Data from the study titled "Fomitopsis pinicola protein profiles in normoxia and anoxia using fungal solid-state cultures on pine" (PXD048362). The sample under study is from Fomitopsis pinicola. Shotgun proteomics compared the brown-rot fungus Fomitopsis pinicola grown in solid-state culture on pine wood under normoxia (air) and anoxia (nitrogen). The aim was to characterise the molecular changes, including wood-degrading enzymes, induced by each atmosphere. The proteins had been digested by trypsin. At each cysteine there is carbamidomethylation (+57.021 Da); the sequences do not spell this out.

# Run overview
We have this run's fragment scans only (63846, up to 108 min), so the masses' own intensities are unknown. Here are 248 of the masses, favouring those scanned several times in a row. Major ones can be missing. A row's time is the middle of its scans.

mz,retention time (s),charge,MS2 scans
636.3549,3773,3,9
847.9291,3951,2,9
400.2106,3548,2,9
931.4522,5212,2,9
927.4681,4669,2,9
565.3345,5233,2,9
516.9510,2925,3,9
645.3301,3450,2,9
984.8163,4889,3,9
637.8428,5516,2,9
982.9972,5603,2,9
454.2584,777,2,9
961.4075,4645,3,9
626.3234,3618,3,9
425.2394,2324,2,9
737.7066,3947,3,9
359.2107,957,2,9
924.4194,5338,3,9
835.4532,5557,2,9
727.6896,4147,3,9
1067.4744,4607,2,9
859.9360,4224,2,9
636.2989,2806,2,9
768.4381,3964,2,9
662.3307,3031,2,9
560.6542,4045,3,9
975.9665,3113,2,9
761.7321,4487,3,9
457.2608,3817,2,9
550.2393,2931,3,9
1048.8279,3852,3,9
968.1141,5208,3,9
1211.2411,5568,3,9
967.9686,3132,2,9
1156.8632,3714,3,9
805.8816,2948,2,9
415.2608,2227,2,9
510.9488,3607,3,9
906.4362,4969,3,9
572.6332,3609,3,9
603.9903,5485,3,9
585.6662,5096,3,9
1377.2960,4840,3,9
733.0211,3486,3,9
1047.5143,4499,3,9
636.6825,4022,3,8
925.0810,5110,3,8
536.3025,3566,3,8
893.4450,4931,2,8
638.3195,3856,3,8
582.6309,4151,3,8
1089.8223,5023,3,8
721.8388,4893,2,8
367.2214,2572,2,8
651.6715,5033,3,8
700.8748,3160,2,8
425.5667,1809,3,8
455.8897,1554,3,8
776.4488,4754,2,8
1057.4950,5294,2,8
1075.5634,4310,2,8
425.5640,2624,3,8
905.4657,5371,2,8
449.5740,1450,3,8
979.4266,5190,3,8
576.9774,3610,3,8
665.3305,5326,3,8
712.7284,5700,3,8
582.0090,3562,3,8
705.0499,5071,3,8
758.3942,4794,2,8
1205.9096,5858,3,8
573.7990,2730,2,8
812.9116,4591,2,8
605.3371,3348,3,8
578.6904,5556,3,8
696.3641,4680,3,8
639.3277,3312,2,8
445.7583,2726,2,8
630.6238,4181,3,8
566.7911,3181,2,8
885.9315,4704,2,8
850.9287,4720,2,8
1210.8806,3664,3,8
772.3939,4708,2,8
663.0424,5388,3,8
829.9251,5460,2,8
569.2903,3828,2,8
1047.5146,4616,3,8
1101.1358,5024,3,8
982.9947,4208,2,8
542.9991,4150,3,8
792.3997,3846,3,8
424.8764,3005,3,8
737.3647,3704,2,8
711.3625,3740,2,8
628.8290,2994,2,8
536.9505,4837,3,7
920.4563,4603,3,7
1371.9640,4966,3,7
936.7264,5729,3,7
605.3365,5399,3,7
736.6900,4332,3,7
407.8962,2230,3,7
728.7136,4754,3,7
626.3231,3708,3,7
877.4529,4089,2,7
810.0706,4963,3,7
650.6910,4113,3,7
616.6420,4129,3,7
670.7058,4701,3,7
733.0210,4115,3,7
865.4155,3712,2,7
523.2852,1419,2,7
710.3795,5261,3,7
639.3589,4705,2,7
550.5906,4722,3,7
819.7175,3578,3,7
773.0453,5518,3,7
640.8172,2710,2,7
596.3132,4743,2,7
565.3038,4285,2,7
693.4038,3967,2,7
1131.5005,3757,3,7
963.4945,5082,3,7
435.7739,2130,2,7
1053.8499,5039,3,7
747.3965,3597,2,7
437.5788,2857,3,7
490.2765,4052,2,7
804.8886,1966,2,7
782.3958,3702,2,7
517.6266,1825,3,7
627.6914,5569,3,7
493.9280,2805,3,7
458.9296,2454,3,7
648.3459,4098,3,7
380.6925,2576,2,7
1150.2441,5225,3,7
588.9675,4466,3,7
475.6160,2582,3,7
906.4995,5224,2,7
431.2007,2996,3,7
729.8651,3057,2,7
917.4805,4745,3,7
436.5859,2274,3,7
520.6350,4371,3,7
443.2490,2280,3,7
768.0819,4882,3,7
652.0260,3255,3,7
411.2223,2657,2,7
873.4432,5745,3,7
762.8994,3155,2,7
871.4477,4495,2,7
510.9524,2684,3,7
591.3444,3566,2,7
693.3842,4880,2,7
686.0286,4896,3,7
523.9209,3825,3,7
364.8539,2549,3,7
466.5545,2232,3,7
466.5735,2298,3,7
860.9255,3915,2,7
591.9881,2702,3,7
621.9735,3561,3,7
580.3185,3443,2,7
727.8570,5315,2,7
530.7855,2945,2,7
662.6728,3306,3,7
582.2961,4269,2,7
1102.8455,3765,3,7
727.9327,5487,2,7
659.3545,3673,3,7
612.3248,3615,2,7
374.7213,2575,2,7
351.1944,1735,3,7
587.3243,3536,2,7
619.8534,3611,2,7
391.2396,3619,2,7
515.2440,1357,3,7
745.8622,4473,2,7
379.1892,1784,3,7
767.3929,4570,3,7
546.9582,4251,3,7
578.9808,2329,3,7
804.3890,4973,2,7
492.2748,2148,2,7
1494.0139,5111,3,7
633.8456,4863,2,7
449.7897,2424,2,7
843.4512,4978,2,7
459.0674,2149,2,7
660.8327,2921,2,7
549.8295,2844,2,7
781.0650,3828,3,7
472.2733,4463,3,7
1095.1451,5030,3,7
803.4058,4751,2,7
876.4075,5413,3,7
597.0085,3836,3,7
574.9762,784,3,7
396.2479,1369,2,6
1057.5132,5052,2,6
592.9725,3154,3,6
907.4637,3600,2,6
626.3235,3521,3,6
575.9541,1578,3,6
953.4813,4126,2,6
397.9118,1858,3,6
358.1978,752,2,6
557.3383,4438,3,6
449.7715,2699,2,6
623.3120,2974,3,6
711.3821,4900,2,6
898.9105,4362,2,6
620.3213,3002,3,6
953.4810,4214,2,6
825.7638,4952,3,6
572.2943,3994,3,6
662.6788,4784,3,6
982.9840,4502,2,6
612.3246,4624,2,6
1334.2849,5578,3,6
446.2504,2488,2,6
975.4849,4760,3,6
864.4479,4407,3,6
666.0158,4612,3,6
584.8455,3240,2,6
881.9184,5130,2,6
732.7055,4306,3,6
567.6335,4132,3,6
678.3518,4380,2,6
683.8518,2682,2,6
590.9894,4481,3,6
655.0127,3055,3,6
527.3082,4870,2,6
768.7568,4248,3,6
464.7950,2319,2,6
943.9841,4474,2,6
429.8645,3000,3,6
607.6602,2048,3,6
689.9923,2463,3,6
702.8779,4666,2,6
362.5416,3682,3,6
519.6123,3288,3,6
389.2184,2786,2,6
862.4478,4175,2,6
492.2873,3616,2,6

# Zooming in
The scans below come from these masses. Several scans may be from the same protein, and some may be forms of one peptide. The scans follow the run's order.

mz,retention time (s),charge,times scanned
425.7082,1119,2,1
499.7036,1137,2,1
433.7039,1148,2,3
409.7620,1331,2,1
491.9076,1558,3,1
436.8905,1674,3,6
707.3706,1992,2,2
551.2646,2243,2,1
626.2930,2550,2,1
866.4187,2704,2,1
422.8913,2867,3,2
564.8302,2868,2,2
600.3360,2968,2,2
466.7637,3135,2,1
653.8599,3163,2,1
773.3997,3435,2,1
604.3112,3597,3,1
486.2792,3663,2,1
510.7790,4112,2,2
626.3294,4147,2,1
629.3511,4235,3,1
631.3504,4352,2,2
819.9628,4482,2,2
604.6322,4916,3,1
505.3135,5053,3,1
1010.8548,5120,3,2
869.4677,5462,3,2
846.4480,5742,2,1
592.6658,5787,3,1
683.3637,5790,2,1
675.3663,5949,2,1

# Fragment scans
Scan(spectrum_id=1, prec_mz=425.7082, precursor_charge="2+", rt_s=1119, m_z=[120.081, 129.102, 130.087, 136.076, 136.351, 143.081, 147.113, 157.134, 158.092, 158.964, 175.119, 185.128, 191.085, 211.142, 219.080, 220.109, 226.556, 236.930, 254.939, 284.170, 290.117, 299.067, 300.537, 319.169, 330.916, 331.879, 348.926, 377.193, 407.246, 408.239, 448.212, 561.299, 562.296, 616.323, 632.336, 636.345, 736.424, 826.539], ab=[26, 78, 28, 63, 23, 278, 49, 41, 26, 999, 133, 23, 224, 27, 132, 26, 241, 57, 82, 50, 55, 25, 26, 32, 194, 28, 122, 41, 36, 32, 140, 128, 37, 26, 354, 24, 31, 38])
Peptide: SMALESGR (very high)
Protein: Uncharacterized protein (FOMPIDRAFT_1036777, S8E6Z8, Fomitopsis schrenkii)
Assignments: 632.336 y6; 191.085 a2; 448.212 y4; 175.119 y1; 219.080 b2; 561.299 y5; 290.117 b3; 319.169 y3; 158.092 y1-NH3

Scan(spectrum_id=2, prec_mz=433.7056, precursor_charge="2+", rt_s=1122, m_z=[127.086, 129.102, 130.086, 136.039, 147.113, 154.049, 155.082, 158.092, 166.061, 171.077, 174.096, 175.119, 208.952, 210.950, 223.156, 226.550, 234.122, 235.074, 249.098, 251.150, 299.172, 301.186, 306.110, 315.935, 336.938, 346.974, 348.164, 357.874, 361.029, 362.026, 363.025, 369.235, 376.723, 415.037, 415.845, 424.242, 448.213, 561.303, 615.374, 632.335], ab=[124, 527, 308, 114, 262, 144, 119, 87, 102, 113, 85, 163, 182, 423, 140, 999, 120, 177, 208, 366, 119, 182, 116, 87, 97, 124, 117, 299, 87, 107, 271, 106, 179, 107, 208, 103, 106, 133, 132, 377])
Against scan 1, the neutral mass is about 15.99 Da heavier. The peaks in common include that scan's y1, y4, y5 and y6. Moved by the same mass: that scan's b2 to 235.074, b3 to 306.110.
Peptide: SM[Oxidation]ALESGR (high)
Protein: Uncharacterized protein (FOMPIDRAFT_1036777, S8E6Z8, Fomitopsis schrenkii)
Assignments: 632.335 y6; 235.074 b2; 175.119 y1; 561.303 y5; 306.110 b3; 171.077 b2-CH4SO; 448.213 y4; 158.092 y1-NH3

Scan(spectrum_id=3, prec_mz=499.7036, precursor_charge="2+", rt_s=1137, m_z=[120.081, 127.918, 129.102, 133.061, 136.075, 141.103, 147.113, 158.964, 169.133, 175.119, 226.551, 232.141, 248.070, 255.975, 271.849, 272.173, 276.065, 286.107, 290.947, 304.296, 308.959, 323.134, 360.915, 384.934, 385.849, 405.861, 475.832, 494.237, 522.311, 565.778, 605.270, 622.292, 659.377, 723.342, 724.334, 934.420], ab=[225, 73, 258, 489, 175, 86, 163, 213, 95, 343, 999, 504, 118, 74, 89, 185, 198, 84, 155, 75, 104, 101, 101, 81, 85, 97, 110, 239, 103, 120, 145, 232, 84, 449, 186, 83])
Peptide: DCTQFDGR (very high)
Protein: Uncharacterized protein (FOMPIDRAFT_1036777, S8E6Z8, Fomitopsis schrenkii)
Assignments: 232.141 y2; 723.342 y6; 175.119 y1; 494.237 y4; 622.292 y5; 120.081 imm. F; 276.065 b2; 605.270 y5-NH3; 248.070 a2

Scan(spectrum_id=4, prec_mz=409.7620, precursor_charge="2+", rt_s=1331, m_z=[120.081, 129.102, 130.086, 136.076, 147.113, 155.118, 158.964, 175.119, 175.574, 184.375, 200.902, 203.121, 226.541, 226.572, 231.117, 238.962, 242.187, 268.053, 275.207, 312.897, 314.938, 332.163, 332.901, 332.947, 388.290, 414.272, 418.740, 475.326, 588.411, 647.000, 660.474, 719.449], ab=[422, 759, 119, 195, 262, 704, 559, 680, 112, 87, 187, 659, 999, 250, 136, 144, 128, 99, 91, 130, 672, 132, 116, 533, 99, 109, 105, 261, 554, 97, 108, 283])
Peptide: VMLSLKK (very high)
Protein: Aldehyde dehydrogenase domain-containing protein (FOMPIDRAFT_1022465, S8EH06, Fomitopsis schrenkii)
Assignments: 129.102 y1-H2O; 203.121 a2; 588.411 y5; 719.449 y6; 147.113 y1; 475.326 y4; 231.117 b2; 332.163 internal MLS; 130.086 y1-NH3; 388.290 y3; 275.207 y2

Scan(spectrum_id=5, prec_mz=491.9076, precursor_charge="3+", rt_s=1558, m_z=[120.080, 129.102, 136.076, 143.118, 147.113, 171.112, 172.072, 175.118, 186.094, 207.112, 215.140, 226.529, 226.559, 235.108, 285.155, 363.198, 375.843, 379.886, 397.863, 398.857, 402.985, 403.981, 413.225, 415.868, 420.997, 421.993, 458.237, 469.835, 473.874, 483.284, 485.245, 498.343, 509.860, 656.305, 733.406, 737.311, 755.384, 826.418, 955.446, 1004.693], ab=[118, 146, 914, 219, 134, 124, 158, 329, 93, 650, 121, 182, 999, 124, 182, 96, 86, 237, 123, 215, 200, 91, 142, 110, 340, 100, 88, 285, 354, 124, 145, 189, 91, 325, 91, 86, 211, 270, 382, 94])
Peptide: AYNGLEAVNETHR (very high)
Protein: ARM repeat-containing protein (FOMPIDRAFT_148769, S8FBW6, Fomitopsis schrenkii)
Assignments: 136.076 imm. Y; 207.112 y3 2+; 955.446 y8; 175.118 y1; 656.305 y5; 826.418 y7; 755.384 y6; 285.155 internal NGL; 413.225 y3; 235.108 b2

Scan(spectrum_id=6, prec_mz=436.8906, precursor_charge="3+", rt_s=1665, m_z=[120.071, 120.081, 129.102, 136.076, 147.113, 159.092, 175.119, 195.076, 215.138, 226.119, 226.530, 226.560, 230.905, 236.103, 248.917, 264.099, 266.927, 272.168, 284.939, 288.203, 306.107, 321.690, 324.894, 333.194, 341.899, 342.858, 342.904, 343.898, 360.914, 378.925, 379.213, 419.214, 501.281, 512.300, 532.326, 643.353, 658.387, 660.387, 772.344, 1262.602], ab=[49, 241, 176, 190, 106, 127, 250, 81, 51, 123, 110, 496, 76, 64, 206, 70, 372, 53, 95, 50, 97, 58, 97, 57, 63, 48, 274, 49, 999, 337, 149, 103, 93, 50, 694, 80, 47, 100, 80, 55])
Peptide: not identified

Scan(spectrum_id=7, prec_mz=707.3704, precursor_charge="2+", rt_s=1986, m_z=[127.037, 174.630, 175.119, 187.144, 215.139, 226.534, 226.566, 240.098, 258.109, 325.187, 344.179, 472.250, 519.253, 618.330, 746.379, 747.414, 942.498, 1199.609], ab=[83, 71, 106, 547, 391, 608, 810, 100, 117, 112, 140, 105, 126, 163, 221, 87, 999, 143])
Peptide: TLEQPVQVGSAER (very high)
Protein: ARM repeat-containing protein (FOMPIDRAFT_148769, S8FBW6, Fomitopsis schrenkii)
Assignments: 942.498 y9; 187.144 a2; 215.139 b2; 746.379 y7; 618.330 y6; 1199.609 y11; 344.179 b3; 519.253 y5; 258.109 internal EQ; 325.187 internal QPV; 175.119 y1; 240.098 internal EQ-H2O

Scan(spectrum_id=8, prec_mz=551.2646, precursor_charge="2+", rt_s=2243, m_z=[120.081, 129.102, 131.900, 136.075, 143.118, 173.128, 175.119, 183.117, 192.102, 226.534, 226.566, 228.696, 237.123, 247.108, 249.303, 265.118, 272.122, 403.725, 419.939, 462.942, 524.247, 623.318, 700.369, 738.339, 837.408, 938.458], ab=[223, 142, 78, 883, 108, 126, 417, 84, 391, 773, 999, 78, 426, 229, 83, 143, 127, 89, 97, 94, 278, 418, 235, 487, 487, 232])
Peptide: YTVDVGYER (very high)
Protein: Uncharacterized protein (FOMPIDRAFT_1027245, S8FX09, Fomitopsis schrenkii)
Assignments: 136.075 imm. Y; 837.408 y7; 738.339 y6; 237.123 a2; 623.318 y5; 175.119 y1; 524.247 y4; 938.458 y8; 247.108 b2-H2O; 265.118 b2; 272.122 internal DVG

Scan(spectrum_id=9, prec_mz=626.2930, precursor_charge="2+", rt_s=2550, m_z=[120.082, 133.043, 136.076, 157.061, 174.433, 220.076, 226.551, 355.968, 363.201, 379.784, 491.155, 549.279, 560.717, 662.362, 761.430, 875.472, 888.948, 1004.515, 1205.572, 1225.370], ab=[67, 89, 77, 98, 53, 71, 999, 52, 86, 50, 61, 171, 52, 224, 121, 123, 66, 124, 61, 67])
Peptide: CSENVIWSTR (very high)
Protein: Aldehyde dehydrogenase domain-containing protein (FOMPIDRAFT_1022465, S8EH06, Fomitopsis schrenkii)
Assignments: 662.362 y5; 549.279 y4; 1004.515 y8; 875.472 y7; 761.430 y6; 133.043 a1; 363.201 y3; 220.076 a2; 491.155 b4

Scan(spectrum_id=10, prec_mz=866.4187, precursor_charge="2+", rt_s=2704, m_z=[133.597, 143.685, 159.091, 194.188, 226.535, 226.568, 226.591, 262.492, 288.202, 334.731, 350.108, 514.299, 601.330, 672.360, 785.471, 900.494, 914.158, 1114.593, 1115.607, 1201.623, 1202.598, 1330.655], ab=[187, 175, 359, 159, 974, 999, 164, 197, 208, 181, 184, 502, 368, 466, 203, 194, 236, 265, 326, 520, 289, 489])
Peptide: WSQESSQNIASPELR (very high)
Protein: ARM repeat-containing protein (FOMPIDRAFT_148769, S8FBW6, Fomitopsis schrenkii)
Assignments: 1201.623 y11; 514.299 y4; 1330.655 y12; 672.360 y6; 601.330 y5; 159.091 imm. W; 1114.593 y10; 288.202 y2

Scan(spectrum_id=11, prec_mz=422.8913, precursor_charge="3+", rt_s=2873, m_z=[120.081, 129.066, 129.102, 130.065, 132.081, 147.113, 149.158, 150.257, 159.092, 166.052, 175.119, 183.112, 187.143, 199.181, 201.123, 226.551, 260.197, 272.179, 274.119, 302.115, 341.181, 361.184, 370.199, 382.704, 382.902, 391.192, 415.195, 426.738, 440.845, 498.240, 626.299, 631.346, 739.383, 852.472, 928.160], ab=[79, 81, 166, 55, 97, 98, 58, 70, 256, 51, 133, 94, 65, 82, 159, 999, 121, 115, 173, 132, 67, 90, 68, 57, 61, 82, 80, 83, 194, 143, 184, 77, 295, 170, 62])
Peptide: LDWLIQHGER (very high)
Protein: Aldehyde dehydrogenase domain-containing protein (FOMPIDRAFT_1022465, S8EH06, Fomitopsis schrenkii)
Assignments: 739.383 y6; 159.092 imm. W; 626.299 y5; 852.472 y7; 201.123 a2; 498.240 y4; 175.119 y1; 361.184 y3; 426.738 y7 2+; 415.195 b3; 370.199 y6 2+

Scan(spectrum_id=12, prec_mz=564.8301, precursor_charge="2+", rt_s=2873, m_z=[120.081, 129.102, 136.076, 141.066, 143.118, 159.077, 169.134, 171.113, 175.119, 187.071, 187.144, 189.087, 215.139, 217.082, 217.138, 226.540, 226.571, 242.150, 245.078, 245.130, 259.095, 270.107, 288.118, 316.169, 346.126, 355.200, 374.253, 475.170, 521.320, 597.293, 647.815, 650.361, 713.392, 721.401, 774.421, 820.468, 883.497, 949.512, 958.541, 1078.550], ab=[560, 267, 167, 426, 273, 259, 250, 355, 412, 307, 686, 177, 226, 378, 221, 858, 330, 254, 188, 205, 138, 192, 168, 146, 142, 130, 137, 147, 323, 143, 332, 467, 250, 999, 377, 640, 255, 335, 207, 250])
Peptide: VAAIVQQFPR (high)
Protein: ARM repeat-containing protein (FOMPIDRAFT_148769, S8FBW6, Fomitopsis schrenkii)
Assignments: 120.081 imm. F; 175.119 y1; 774.421 y6; 171.113 b2; 143.118 a2; 242.150 b3; 958.541 y8
Probable co-eluting peptide: ADTLTDEEVAEFKAR (3+, m/z 565.61): 187.071 b2; 288.118 b3; 374.253 y3; 521.320 y4; 650.361 y5; 721.401 y6; 820.468 y7; 949.512 y8; 1078.550 y9

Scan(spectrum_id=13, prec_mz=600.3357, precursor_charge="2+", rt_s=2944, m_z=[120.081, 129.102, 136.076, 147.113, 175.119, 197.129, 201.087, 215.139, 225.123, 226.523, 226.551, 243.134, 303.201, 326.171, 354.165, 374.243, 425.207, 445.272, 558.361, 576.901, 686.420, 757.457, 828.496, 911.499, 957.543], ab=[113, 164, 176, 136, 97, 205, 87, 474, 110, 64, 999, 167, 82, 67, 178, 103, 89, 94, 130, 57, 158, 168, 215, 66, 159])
Peptide: ELEAAQLAAGVK (very high)
Protein: Carboxymuconolactone decarboxylase-like domain-containing protein (FOMPIDRAFT_133050, S8G644, Fomitopsis schrenkii)
Assignments: 215.139 a2; 828.496 y9; 354.165 b3-H2O; 757.457 y8; 243.134 b2; 129.102 y1-H2O; 957.543 y10; 686.420 y7; 147.113 y1; 558.361 y6; 225.123 b2-H2O; 374.243 y4; 445.272 y5; 425.207 b4-H2O; 201.087 internal EA; 303.201 y3

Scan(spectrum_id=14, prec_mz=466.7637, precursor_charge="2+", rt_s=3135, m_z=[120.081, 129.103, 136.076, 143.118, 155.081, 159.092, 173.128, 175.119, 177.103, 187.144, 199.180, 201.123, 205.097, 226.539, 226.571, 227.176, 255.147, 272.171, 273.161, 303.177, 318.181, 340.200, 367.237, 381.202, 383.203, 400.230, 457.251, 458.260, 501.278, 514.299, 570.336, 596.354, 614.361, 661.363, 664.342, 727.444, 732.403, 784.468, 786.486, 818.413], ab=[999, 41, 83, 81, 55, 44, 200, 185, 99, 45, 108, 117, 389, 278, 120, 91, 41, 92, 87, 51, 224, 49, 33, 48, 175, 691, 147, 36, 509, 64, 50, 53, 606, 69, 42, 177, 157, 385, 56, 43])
Peptide: SLAFIEPR (very high)
Protein: ARM repeat-containing protein (FOMPIDRAFT_148769, S8FBW6, Fomitopsis schrenkii)
Assignments: 120.081 imm. F; 173.128 a2; 175.119 y1; 383.203 y3-H2O; 732.403 y6; 201.123 b2; 272.171 y2; 514.299 y4; 255.147 y2-NH3
Probable co-eluting peptide: FGLLTPGAR (2+, m/z 466.27): 205.097 b2; 303.177 y3; 318.181 b3; 400.230 y4; 501.278 y5; 614.361 y6; 727.444 y7; 784.468 y8

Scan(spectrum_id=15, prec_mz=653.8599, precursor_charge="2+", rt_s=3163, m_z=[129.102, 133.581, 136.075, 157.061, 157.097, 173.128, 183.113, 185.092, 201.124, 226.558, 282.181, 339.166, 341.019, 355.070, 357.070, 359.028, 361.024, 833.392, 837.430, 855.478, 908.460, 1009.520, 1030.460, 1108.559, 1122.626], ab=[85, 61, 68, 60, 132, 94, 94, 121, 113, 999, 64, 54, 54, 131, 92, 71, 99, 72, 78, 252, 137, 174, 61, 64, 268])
Peptide: SPPGLPEGVNIAR (high)
Protein: Conserved oligomeric Golgi complex subunit 5 (FOMPIDRAFT_1062295, S8DUK2, Fomitopsis schrenkii)
Assignments: 1122.626 y11; 855.478 y8; 157.097 a2; 185.092 b2; 339.166 b4

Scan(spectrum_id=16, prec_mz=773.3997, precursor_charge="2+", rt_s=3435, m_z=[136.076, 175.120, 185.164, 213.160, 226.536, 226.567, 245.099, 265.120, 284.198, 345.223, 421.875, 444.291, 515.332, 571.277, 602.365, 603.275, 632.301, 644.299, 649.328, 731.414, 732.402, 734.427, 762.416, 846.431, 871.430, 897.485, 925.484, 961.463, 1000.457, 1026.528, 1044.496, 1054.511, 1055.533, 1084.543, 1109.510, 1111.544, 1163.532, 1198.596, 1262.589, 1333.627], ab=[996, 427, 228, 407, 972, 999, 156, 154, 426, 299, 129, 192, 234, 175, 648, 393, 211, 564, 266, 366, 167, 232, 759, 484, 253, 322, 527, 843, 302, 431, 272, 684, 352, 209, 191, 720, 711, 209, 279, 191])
Peptide: VLAVYENLPEEGGR (very high)
Protein: ARM repeat-containing protein (FOMPIDRAFT_148769, S8FBW6, Fomitopsis schrenkii)
Assignments: 136.076 imm. Y; 1163.532 y10; 644.299 y6; 175.120 y1; 284.198 b3; 213.160 b2; 1000.457 y9; 1262.589 y11; 871.430 y8; 185.164 a2; 1333.627 y12
Probable co-eluting peptide: YRVETLYEGPM[Oxidation]DDESAVGIR (3+, m/z 772.70): 345.223 y3; 444.291 y4; 515.332 y5; 602.365 y6; 649.328 b5; 762.416 b6; 846.431 y8; 961.463 y9; 1111.544 b9

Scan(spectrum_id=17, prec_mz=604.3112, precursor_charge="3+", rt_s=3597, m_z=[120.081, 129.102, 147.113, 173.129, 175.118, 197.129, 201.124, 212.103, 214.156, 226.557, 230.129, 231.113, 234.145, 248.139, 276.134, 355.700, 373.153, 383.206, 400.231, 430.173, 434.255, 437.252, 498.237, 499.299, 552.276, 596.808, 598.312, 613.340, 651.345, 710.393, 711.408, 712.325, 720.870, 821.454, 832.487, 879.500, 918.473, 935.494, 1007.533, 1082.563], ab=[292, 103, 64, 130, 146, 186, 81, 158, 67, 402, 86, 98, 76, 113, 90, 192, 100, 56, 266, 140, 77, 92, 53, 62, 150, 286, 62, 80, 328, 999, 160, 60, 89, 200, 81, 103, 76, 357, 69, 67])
Peptide: QLEGGEDHLDAIVSLSK (high)
Protein: ARM repeat-containing protein (FOMPIDRAFT_148769, S8FBW6, Fomitopsis schrenkii)
Assignments: 129.102 y1-H2O; 720.870 y14 2+; 832.487 y8; 434.255 y4; 234.145 y2; 214.156 a2; 147.113 y1; 598.312 p-H2O 3+

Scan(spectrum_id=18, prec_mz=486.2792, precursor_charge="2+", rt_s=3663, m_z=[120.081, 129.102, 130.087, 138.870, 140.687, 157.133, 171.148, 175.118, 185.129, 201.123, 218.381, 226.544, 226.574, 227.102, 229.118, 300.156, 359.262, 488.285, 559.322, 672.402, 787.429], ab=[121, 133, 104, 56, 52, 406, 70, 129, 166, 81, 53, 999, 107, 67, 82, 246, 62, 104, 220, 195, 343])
Peptide: ALDLAALER (high)
Protein: Uncharacterized protein (FOMPIDRAFT_1036777, S8E6Z8, Fomitopsis schrenkii)
Assignments: 157.133 a2; 787.429 y7; 300.156 b3; 559.322 y5; 672.402 y6; 185.129 b2; 175.118 y1; 488.285 y4; 229.118 internal LD; 201.123 internal LD-CO

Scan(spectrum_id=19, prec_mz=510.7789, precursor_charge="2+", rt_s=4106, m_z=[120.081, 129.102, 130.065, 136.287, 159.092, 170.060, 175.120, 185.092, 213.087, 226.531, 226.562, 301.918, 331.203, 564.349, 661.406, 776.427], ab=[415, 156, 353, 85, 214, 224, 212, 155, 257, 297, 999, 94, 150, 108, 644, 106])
Peptide: FPDPLYIR (high)
Protein: ARM repeat-containing protein (FOMPIDRAFT_148769, S8FBW6, Fomitopsis schrenkii)
Assignments: 661.406 y5; 120.081 imm. F; 175.120 y1; 331.203 y5 2+; 564.349 y4; 776.427 y6

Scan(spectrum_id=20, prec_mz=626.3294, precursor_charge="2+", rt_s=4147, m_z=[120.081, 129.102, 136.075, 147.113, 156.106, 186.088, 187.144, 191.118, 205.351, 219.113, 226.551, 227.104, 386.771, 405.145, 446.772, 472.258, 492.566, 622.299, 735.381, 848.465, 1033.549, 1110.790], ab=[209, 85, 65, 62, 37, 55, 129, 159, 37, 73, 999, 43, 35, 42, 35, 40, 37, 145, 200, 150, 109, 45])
Peptide: AFGQLISCLSR (high)
Protein: ARM repeat-containing protein (FOMPIDRAFT_148769, S8FBW6, Fomitopsis schrenkii)
Assignments: 120.081 imm. F; 735.381 y6; 191.118 a2; 848.465 y7; 622.299 y5; 1033.549 y9; 219.113 b2

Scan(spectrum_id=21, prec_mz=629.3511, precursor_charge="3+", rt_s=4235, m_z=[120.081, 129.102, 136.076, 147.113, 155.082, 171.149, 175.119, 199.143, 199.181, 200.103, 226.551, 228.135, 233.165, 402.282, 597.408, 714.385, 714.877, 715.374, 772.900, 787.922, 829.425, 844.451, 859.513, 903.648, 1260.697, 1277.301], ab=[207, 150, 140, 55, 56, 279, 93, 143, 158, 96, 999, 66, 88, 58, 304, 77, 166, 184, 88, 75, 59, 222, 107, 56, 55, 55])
Peptide: VVANELDSAKFDPLLVR (high)
Protein: Conserved oligomeric Golgi complex subunit 5 (FOMPIDRAFT_1062295, S8DUK2, Fomitopsis schrenkii)
Assignments: 597.408 y5; 171.149 a2; 844.451 y15 2+; 120.081 imm. F; 199.143 b2; 859.513 y7; 175.119 y1; 1260.697 y11

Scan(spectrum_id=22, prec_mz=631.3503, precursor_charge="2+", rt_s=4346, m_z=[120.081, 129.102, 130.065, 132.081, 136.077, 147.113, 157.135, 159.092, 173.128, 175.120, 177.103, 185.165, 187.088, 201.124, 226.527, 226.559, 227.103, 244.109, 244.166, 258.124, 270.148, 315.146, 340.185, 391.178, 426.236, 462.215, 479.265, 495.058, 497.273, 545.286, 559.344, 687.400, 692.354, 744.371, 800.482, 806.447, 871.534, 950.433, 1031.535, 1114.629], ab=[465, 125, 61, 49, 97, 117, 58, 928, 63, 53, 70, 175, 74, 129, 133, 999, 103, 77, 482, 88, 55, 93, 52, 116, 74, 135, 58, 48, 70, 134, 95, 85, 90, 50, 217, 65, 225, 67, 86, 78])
Peptide: FGWAIQTTIPK (very high)
Protein: Aldehyde dehydrogenase domain-containing protein (FOMPIDRAFT_1022465, S8EH06, Fomitopsis schrenkii)
Assignments: 159.092 imm. W; 244.166 y2; 120.081 imm. F; 871.534 y8; 800.482 y7; 462.215 b4; 129.102 y1-H2O; 147.113 y1; 391.178 b3; 559.344 y5; 315.146 internal GWA; 258.124 internal WA; 687.400 y6; 1114.629 y10; 244.109 internal GW; 187.088 b2-H2O; 177.103 a2

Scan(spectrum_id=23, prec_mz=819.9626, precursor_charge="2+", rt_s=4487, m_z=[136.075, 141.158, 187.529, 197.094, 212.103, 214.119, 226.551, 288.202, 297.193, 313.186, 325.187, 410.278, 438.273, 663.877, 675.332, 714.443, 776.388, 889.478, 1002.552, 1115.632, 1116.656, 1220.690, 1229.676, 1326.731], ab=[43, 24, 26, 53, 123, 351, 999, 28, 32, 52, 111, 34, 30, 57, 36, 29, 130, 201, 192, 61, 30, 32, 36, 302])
Peptide: VNVPNIILTNSGELR (very high)
Protein: Uncharacterized protein (FOMPIDRAFT_1036777, S8E6Z8, Fomitopsis schrenkii)
Assignments: 214.119 b2; 1326.731 y12; 889.478 y8; 1002.552 y9; 776.388 y7; 212.103 internal PN; 325.187 internal PNI; 1115.632 y10; 663.877 y12 2+; 197.094 b2-NH3; 313.186 b3; 1229.676 y11; 675.332 y6; 288.202 y2

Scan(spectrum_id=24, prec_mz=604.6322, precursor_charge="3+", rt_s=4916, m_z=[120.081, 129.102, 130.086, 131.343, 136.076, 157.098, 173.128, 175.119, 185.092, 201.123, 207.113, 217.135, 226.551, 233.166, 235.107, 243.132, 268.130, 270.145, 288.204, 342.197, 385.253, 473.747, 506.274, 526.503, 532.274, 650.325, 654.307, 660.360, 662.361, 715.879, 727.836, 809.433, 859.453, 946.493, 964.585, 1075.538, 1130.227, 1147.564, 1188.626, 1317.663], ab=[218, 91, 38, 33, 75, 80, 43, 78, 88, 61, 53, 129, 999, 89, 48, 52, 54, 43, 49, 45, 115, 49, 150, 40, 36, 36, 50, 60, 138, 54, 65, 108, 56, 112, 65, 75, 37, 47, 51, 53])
Peptide: FLPFCMDQIKDELR (very high)
Protein: ARM repeat-containing protein (FOMPIDRAFT_148769, S8FBW6, Fomitopsis schrenkii)
Assignments: 120.081 imm. F; 233.166 a2; 175.119 y1; 727.836 y11 2+; 660.360 y5; 654.307 y10 2+; 288.204 y2; 1147.564 y9; 532.274 y4

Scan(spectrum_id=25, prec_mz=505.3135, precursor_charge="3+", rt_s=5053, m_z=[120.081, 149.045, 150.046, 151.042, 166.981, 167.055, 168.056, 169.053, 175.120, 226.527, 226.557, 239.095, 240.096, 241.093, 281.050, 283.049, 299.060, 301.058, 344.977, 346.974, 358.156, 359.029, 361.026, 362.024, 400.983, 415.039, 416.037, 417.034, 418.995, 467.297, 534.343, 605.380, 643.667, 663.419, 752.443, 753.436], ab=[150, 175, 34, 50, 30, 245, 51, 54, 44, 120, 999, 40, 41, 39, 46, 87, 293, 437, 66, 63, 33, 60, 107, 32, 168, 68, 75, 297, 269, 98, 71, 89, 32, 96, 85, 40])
Peptide: KPAAVPVVFAFVLR (high)
Protein: Carboxymuconolactone decarboxylase-like domain-containing protein (FOMPIDRAFT_133050, S8G644, Fomitopsis schrenkii)
Assignments: 120.081 imm. F; 467.297 b5; 663.419 b7; 605.380 y5; 752.443 y6; 534.343 y4; 175.120 y1

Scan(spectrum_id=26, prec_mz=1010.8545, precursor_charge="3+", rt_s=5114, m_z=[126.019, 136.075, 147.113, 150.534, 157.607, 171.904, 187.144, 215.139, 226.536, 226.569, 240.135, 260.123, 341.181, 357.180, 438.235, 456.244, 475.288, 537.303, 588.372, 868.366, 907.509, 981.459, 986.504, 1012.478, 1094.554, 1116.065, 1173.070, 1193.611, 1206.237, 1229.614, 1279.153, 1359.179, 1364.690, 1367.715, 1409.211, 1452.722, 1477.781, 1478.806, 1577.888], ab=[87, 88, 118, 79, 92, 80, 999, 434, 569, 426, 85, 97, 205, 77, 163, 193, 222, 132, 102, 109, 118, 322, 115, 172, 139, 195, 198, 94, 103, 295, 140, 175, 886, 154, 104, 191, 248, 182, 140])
Peptide: TLTGTVIDSGDGVTHVIPCAEGYVIGSAIK (high)
Protein: Uncharacterized protein (FOMPIDRAFT_1027245, S8FX09, Fomitopsis schrenkii)
Assignments: 187.144 a2; 1364.690 y13; 215.139 b2; 1229.614 y24 2+; 1477.781 y14; 475.288 y5; 1173.070 y23 2+; 456.244 b5-H2O; 1279.153 y25 2+; 147.113 y1; 588.372 y6; 260.123 internal TGT; 157.607 y3-NH3 2+; 136.075 imm. Y

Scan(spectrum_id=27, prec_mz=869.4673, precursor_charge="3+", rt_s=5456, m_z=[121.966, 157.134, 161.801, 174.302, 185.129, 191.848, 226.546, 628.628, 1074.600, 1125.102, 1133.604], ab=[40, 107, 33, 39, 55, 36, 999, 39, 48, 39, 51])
Peptide: EEVILRERLATMWPSGGLGIGGHK (very low)
Protein: Uncharacterized protein (DAEQUDRAFT_734470, A0A165UIL5, Daedalea quercina), if the peptide is right
Assignments: 1133.604 b21 2+; 1125.102 y21 2+

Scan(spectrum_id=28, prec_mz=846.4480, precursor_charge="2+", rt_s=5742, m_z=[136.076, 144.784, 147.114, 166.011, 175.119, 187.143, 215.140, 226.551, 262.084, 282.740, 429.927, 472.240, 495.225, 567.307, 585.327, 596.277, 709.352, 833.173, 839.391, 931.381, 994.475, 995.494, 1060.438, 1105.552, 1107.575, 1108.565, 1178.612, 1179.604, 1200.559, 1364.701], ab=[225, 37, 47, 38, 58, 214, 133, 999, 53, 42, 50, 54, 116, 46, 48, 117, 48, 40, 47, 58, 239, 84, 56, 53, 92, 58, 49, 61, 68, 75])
Peptide: TLLDAALGEVLTTCSK (very high)
Protein: Aldehyde dehydrogenase domain-containing protein (FOMPIDRAFT_1022465, S8EH06, Fomitopsis schrenkii)
Assignments: 187.143 a2; 215.140 b2; 596.277 y5; 495.225 y4; 1107.575 y10; 1178.612 y11; 709.352 y6; 585.327 b6; 147.114 y1

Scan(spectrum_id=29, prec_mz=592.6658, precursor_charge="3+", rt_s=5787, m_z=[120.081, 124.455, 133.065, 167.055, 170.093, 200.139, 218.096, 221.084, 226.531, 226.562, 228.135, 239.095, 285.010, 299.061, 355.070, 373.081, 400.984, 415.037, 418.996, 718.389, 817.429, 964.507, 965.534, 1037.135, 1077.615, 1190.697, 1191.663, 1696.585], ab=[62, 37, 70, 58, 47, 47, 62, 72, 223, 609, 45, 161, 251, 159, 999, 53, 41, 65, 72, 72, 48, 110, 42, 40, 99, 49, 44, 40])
Peptide: NMINILLFVAEQSKR (high)
Protein: ARM repeat-containing protein (FOMPIDRAFT_148769, S8FBW6, Fomitopsis schrenkii)
Assignments: 964.507 y8; 1077.615 y9; 718.389 y6; 120.081 imm. F; 218.096 a2; 1190.697 y10

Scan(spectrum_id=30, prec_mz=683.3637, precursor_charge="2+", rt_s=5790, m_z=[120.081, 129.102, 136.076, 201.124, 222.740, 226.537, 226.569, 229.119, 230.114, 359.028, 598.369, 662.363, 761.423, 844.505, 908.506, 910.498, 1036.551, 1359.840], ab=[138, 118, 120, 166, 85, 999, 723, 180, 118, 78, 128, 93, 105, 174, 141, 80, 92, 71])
Peptide: DITQFVLNLM[Oxidation]R (very high)
Protein: Uncharacterized protein (FOMPIDRAFT_1027245, S8FX09, Fomitopsis schrenkii)
Assignments: 229.119 b2; 844.505 y7-CH4SO; 201.124 a2; 908.506 y7; 120.081 imm. F; 761.423 y6; 662.363 y5; 1036.551 y8

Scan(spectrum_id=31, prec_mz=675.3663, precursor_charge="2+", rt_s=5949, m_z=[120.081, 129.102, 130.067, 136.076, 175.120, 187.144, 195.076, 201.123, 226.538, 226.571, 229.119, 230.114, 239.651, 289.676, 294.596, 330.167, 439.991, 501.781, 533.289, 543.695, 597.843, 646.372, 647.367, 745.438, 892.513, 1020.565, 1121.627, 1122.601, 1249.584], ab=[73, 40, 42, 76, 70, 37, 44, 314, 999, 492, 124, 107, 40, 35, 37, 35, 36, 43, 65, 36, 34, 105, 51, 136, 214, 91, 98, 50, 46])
Against scan 30, the neutral mass is about 15.99 Da lighter. The peaks in common include that scan's b2. Moved by the same mass: that scan's y5 to 646.372, y6 to 745.438, y7 to 892.513, y8 to 1020.565.
Peptide: DITQFVLNLMR (very high)
Protein: Uncharacterized protein (FOMPIDRAFT_1027245, S8FX09, Fomitopsis schrenkii)
Assignments: 201.123 a2; 892.513 y7; 745.438 y6; 229.119 b2; 646.372 y5; 1121.627 y9; 1020.565 y8; 120.081 imm. F; 175.120 y1; 533.289 y4; 330.167 b3

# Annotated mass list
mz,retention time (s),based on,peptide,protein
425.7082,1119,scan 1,SMALESGR,Uncharacterized protein (S8E6Z8)
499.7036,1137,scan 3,DCTQFDGR,Uncharacterized protein (S8E6Z8)
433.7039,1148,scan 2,SM[Oxidation]ALESGR,Uncharacterized protein (S8E6Z8)
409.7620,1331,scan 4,VMLSLKK,Aldehyde dehydrogenase domain-containing protein (S8EH06)
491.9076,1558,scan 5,AYNGLEAVNETHR,ARM repeat-containing protein (S8FBW6)
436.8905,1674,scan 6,unlabelled,-
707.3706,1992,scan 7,TLEQPVQVGSAER,ARM repeat-containing protein (S8FBW6)
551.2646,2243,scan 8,YTVDVGYER,Uncharacterized protein (S8FX09)
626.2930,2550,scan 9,CSENVIWSTR,Aldehyde dehydrogenase domain-containing protein (S8EH06)
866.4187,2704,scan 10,WSQESSQNIASPELR,ARM repeat-containing protein (S8FBW6)
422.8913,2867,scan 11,LDWLIQHGER,Aldehyde dehydrogenase domain-containing protein (S8EH06)
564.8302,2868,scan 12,VAAIVQQFPR,ARM repeat-containing protein (S8FBW6)
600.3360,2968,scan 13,ELEAAQLAAGVK,Carboxymuconolactone decarboxylase-like domain-containing protein (S8G644)
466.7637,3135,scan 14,SLAFIEPR,ARM repeat-containing protein (S8FBW6)
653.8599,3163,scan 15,SPPGLPEGVNIAR,Conserved oligomeric Golgi complex subunit 5 (S8DUK2)
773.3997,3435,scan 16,VLAVYENLPEEGGR,ARM repeat-containing protein (S8FBW6)
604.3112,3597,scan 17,QLEGGEDHLDAIVSLSK,ARM repeat-containing protein (S8FBW6)
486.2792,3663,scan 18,ALDLAALER,Uncharacterized protein (S8E6Z8)
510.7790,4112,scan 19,FPDPLYIR,ARM repeat-containing protein (S8FBW6)
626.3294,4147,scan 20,AFGQLISCLSR,ARM repeat-containing protein (S8FBW6)
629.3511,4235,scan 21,VVANELDSAKFDPLLVR,Conserved oligomeric Golgi complex subunit 5 (S8DUK2)
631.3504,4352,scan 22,FGWAIQTTIPK,Aldehyde dehydrogenase domain-containing protein (S8EH06)
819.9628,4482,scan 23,VNVPNIILTNSGELR,Uncharacterized protein (S8E6Z8)
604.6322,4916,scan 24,FLPFCMDQIKDELR,ARM repeat-containing protein (S8FBW6)
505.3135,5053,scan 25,KPAAVPVVFAFVLR,Carboxymuconolactone decarboxylase-like domain-containing protein (S8G644)
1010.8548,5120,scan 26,TLTGTVIDSGDGVTHVIPCAEGYVIGSAIK,Uncharacterized protein (S8FX09)
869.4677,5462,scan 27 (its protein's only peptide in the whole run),EEVILRERLATMWPSGGLGIGGHK (only a guess),"Uncharacterized protein (A0A165UIL5), if the peptide is right (rests on one peptide)"
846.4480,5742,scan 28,TLLDAALGEVLTTCSK,Aldehyde dehydrogenase domain-containing protein (S8EH06)
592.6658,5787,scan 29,NMINILLFVAEQSKR,ARM repeat-containing protein (S8FBW6)
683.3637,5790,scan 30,DITQFVLNLM[Oxidation]R,Uncharacterized protein (S8FX09)
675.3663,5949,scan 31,DITQFVLNLMR,Uncharacterized protein (S8FX09)

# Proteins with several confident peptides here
- Scans 1, 2, 3, 18 and 23: 4 peptides of Uncharacterized protein (FOMPIDRAFT_1036777, S8E6Z8, Fomitopsis schrenkii). These scans cover residues 291-306, 417-431 and 482-490 of its 619 residues.
- Scans 4, 9, 11, 22 and 28: 5 peptides of Aldehyde dehydrogenase domain-containing protein (FOMPIDRAFT_1022465, S8EH06, Fomitopsis schrenkii). These scans cover residues 130-136, 156-181, 240-249 and 557-567 of its 611 residues.
- Scans 5, 7, 10, 12, 14, 16, 17, 19, 20, 24 and 29: 11 peptides of ARM repeat-containing protein (FOMPIDRAFT_148769, S8FBW6, Fomitopsis schrenkii). These scans cover residues 169-183, 467-474, 484-496, 630-643, 697-707, 717-730, 976-992, 1338-1350, 1411-1425, 1622-1629 and 1637-1646 of its 1935 residues.
- Scans 8, 26, 30 and 31: 3 peptides of Uncharacterized protein (FOMPIDRAFT_1027245, S8FX09, Fomitopsis schrenkii). These scans cover residues 173-202, 210-220 and 280-288 of its 431 residues.
- Scans 13 and 25: 2 peptides of Carboxymuconolactone decarboxylase-like domain-containing protein (FOMPIDRAFT_133050, S8G644, Fomitopsis schrenkii). These scans cover residues 46-71 of its 254 residues.
- Scans 15 and 21: 2 peptides of Conserved oligomeric Golgi complex subunit 5 (FOMPIDRAFT_1062295, S8DUK2, Fomitopsis schrenkii). These scans cover residues 505-534 of its 862 residues.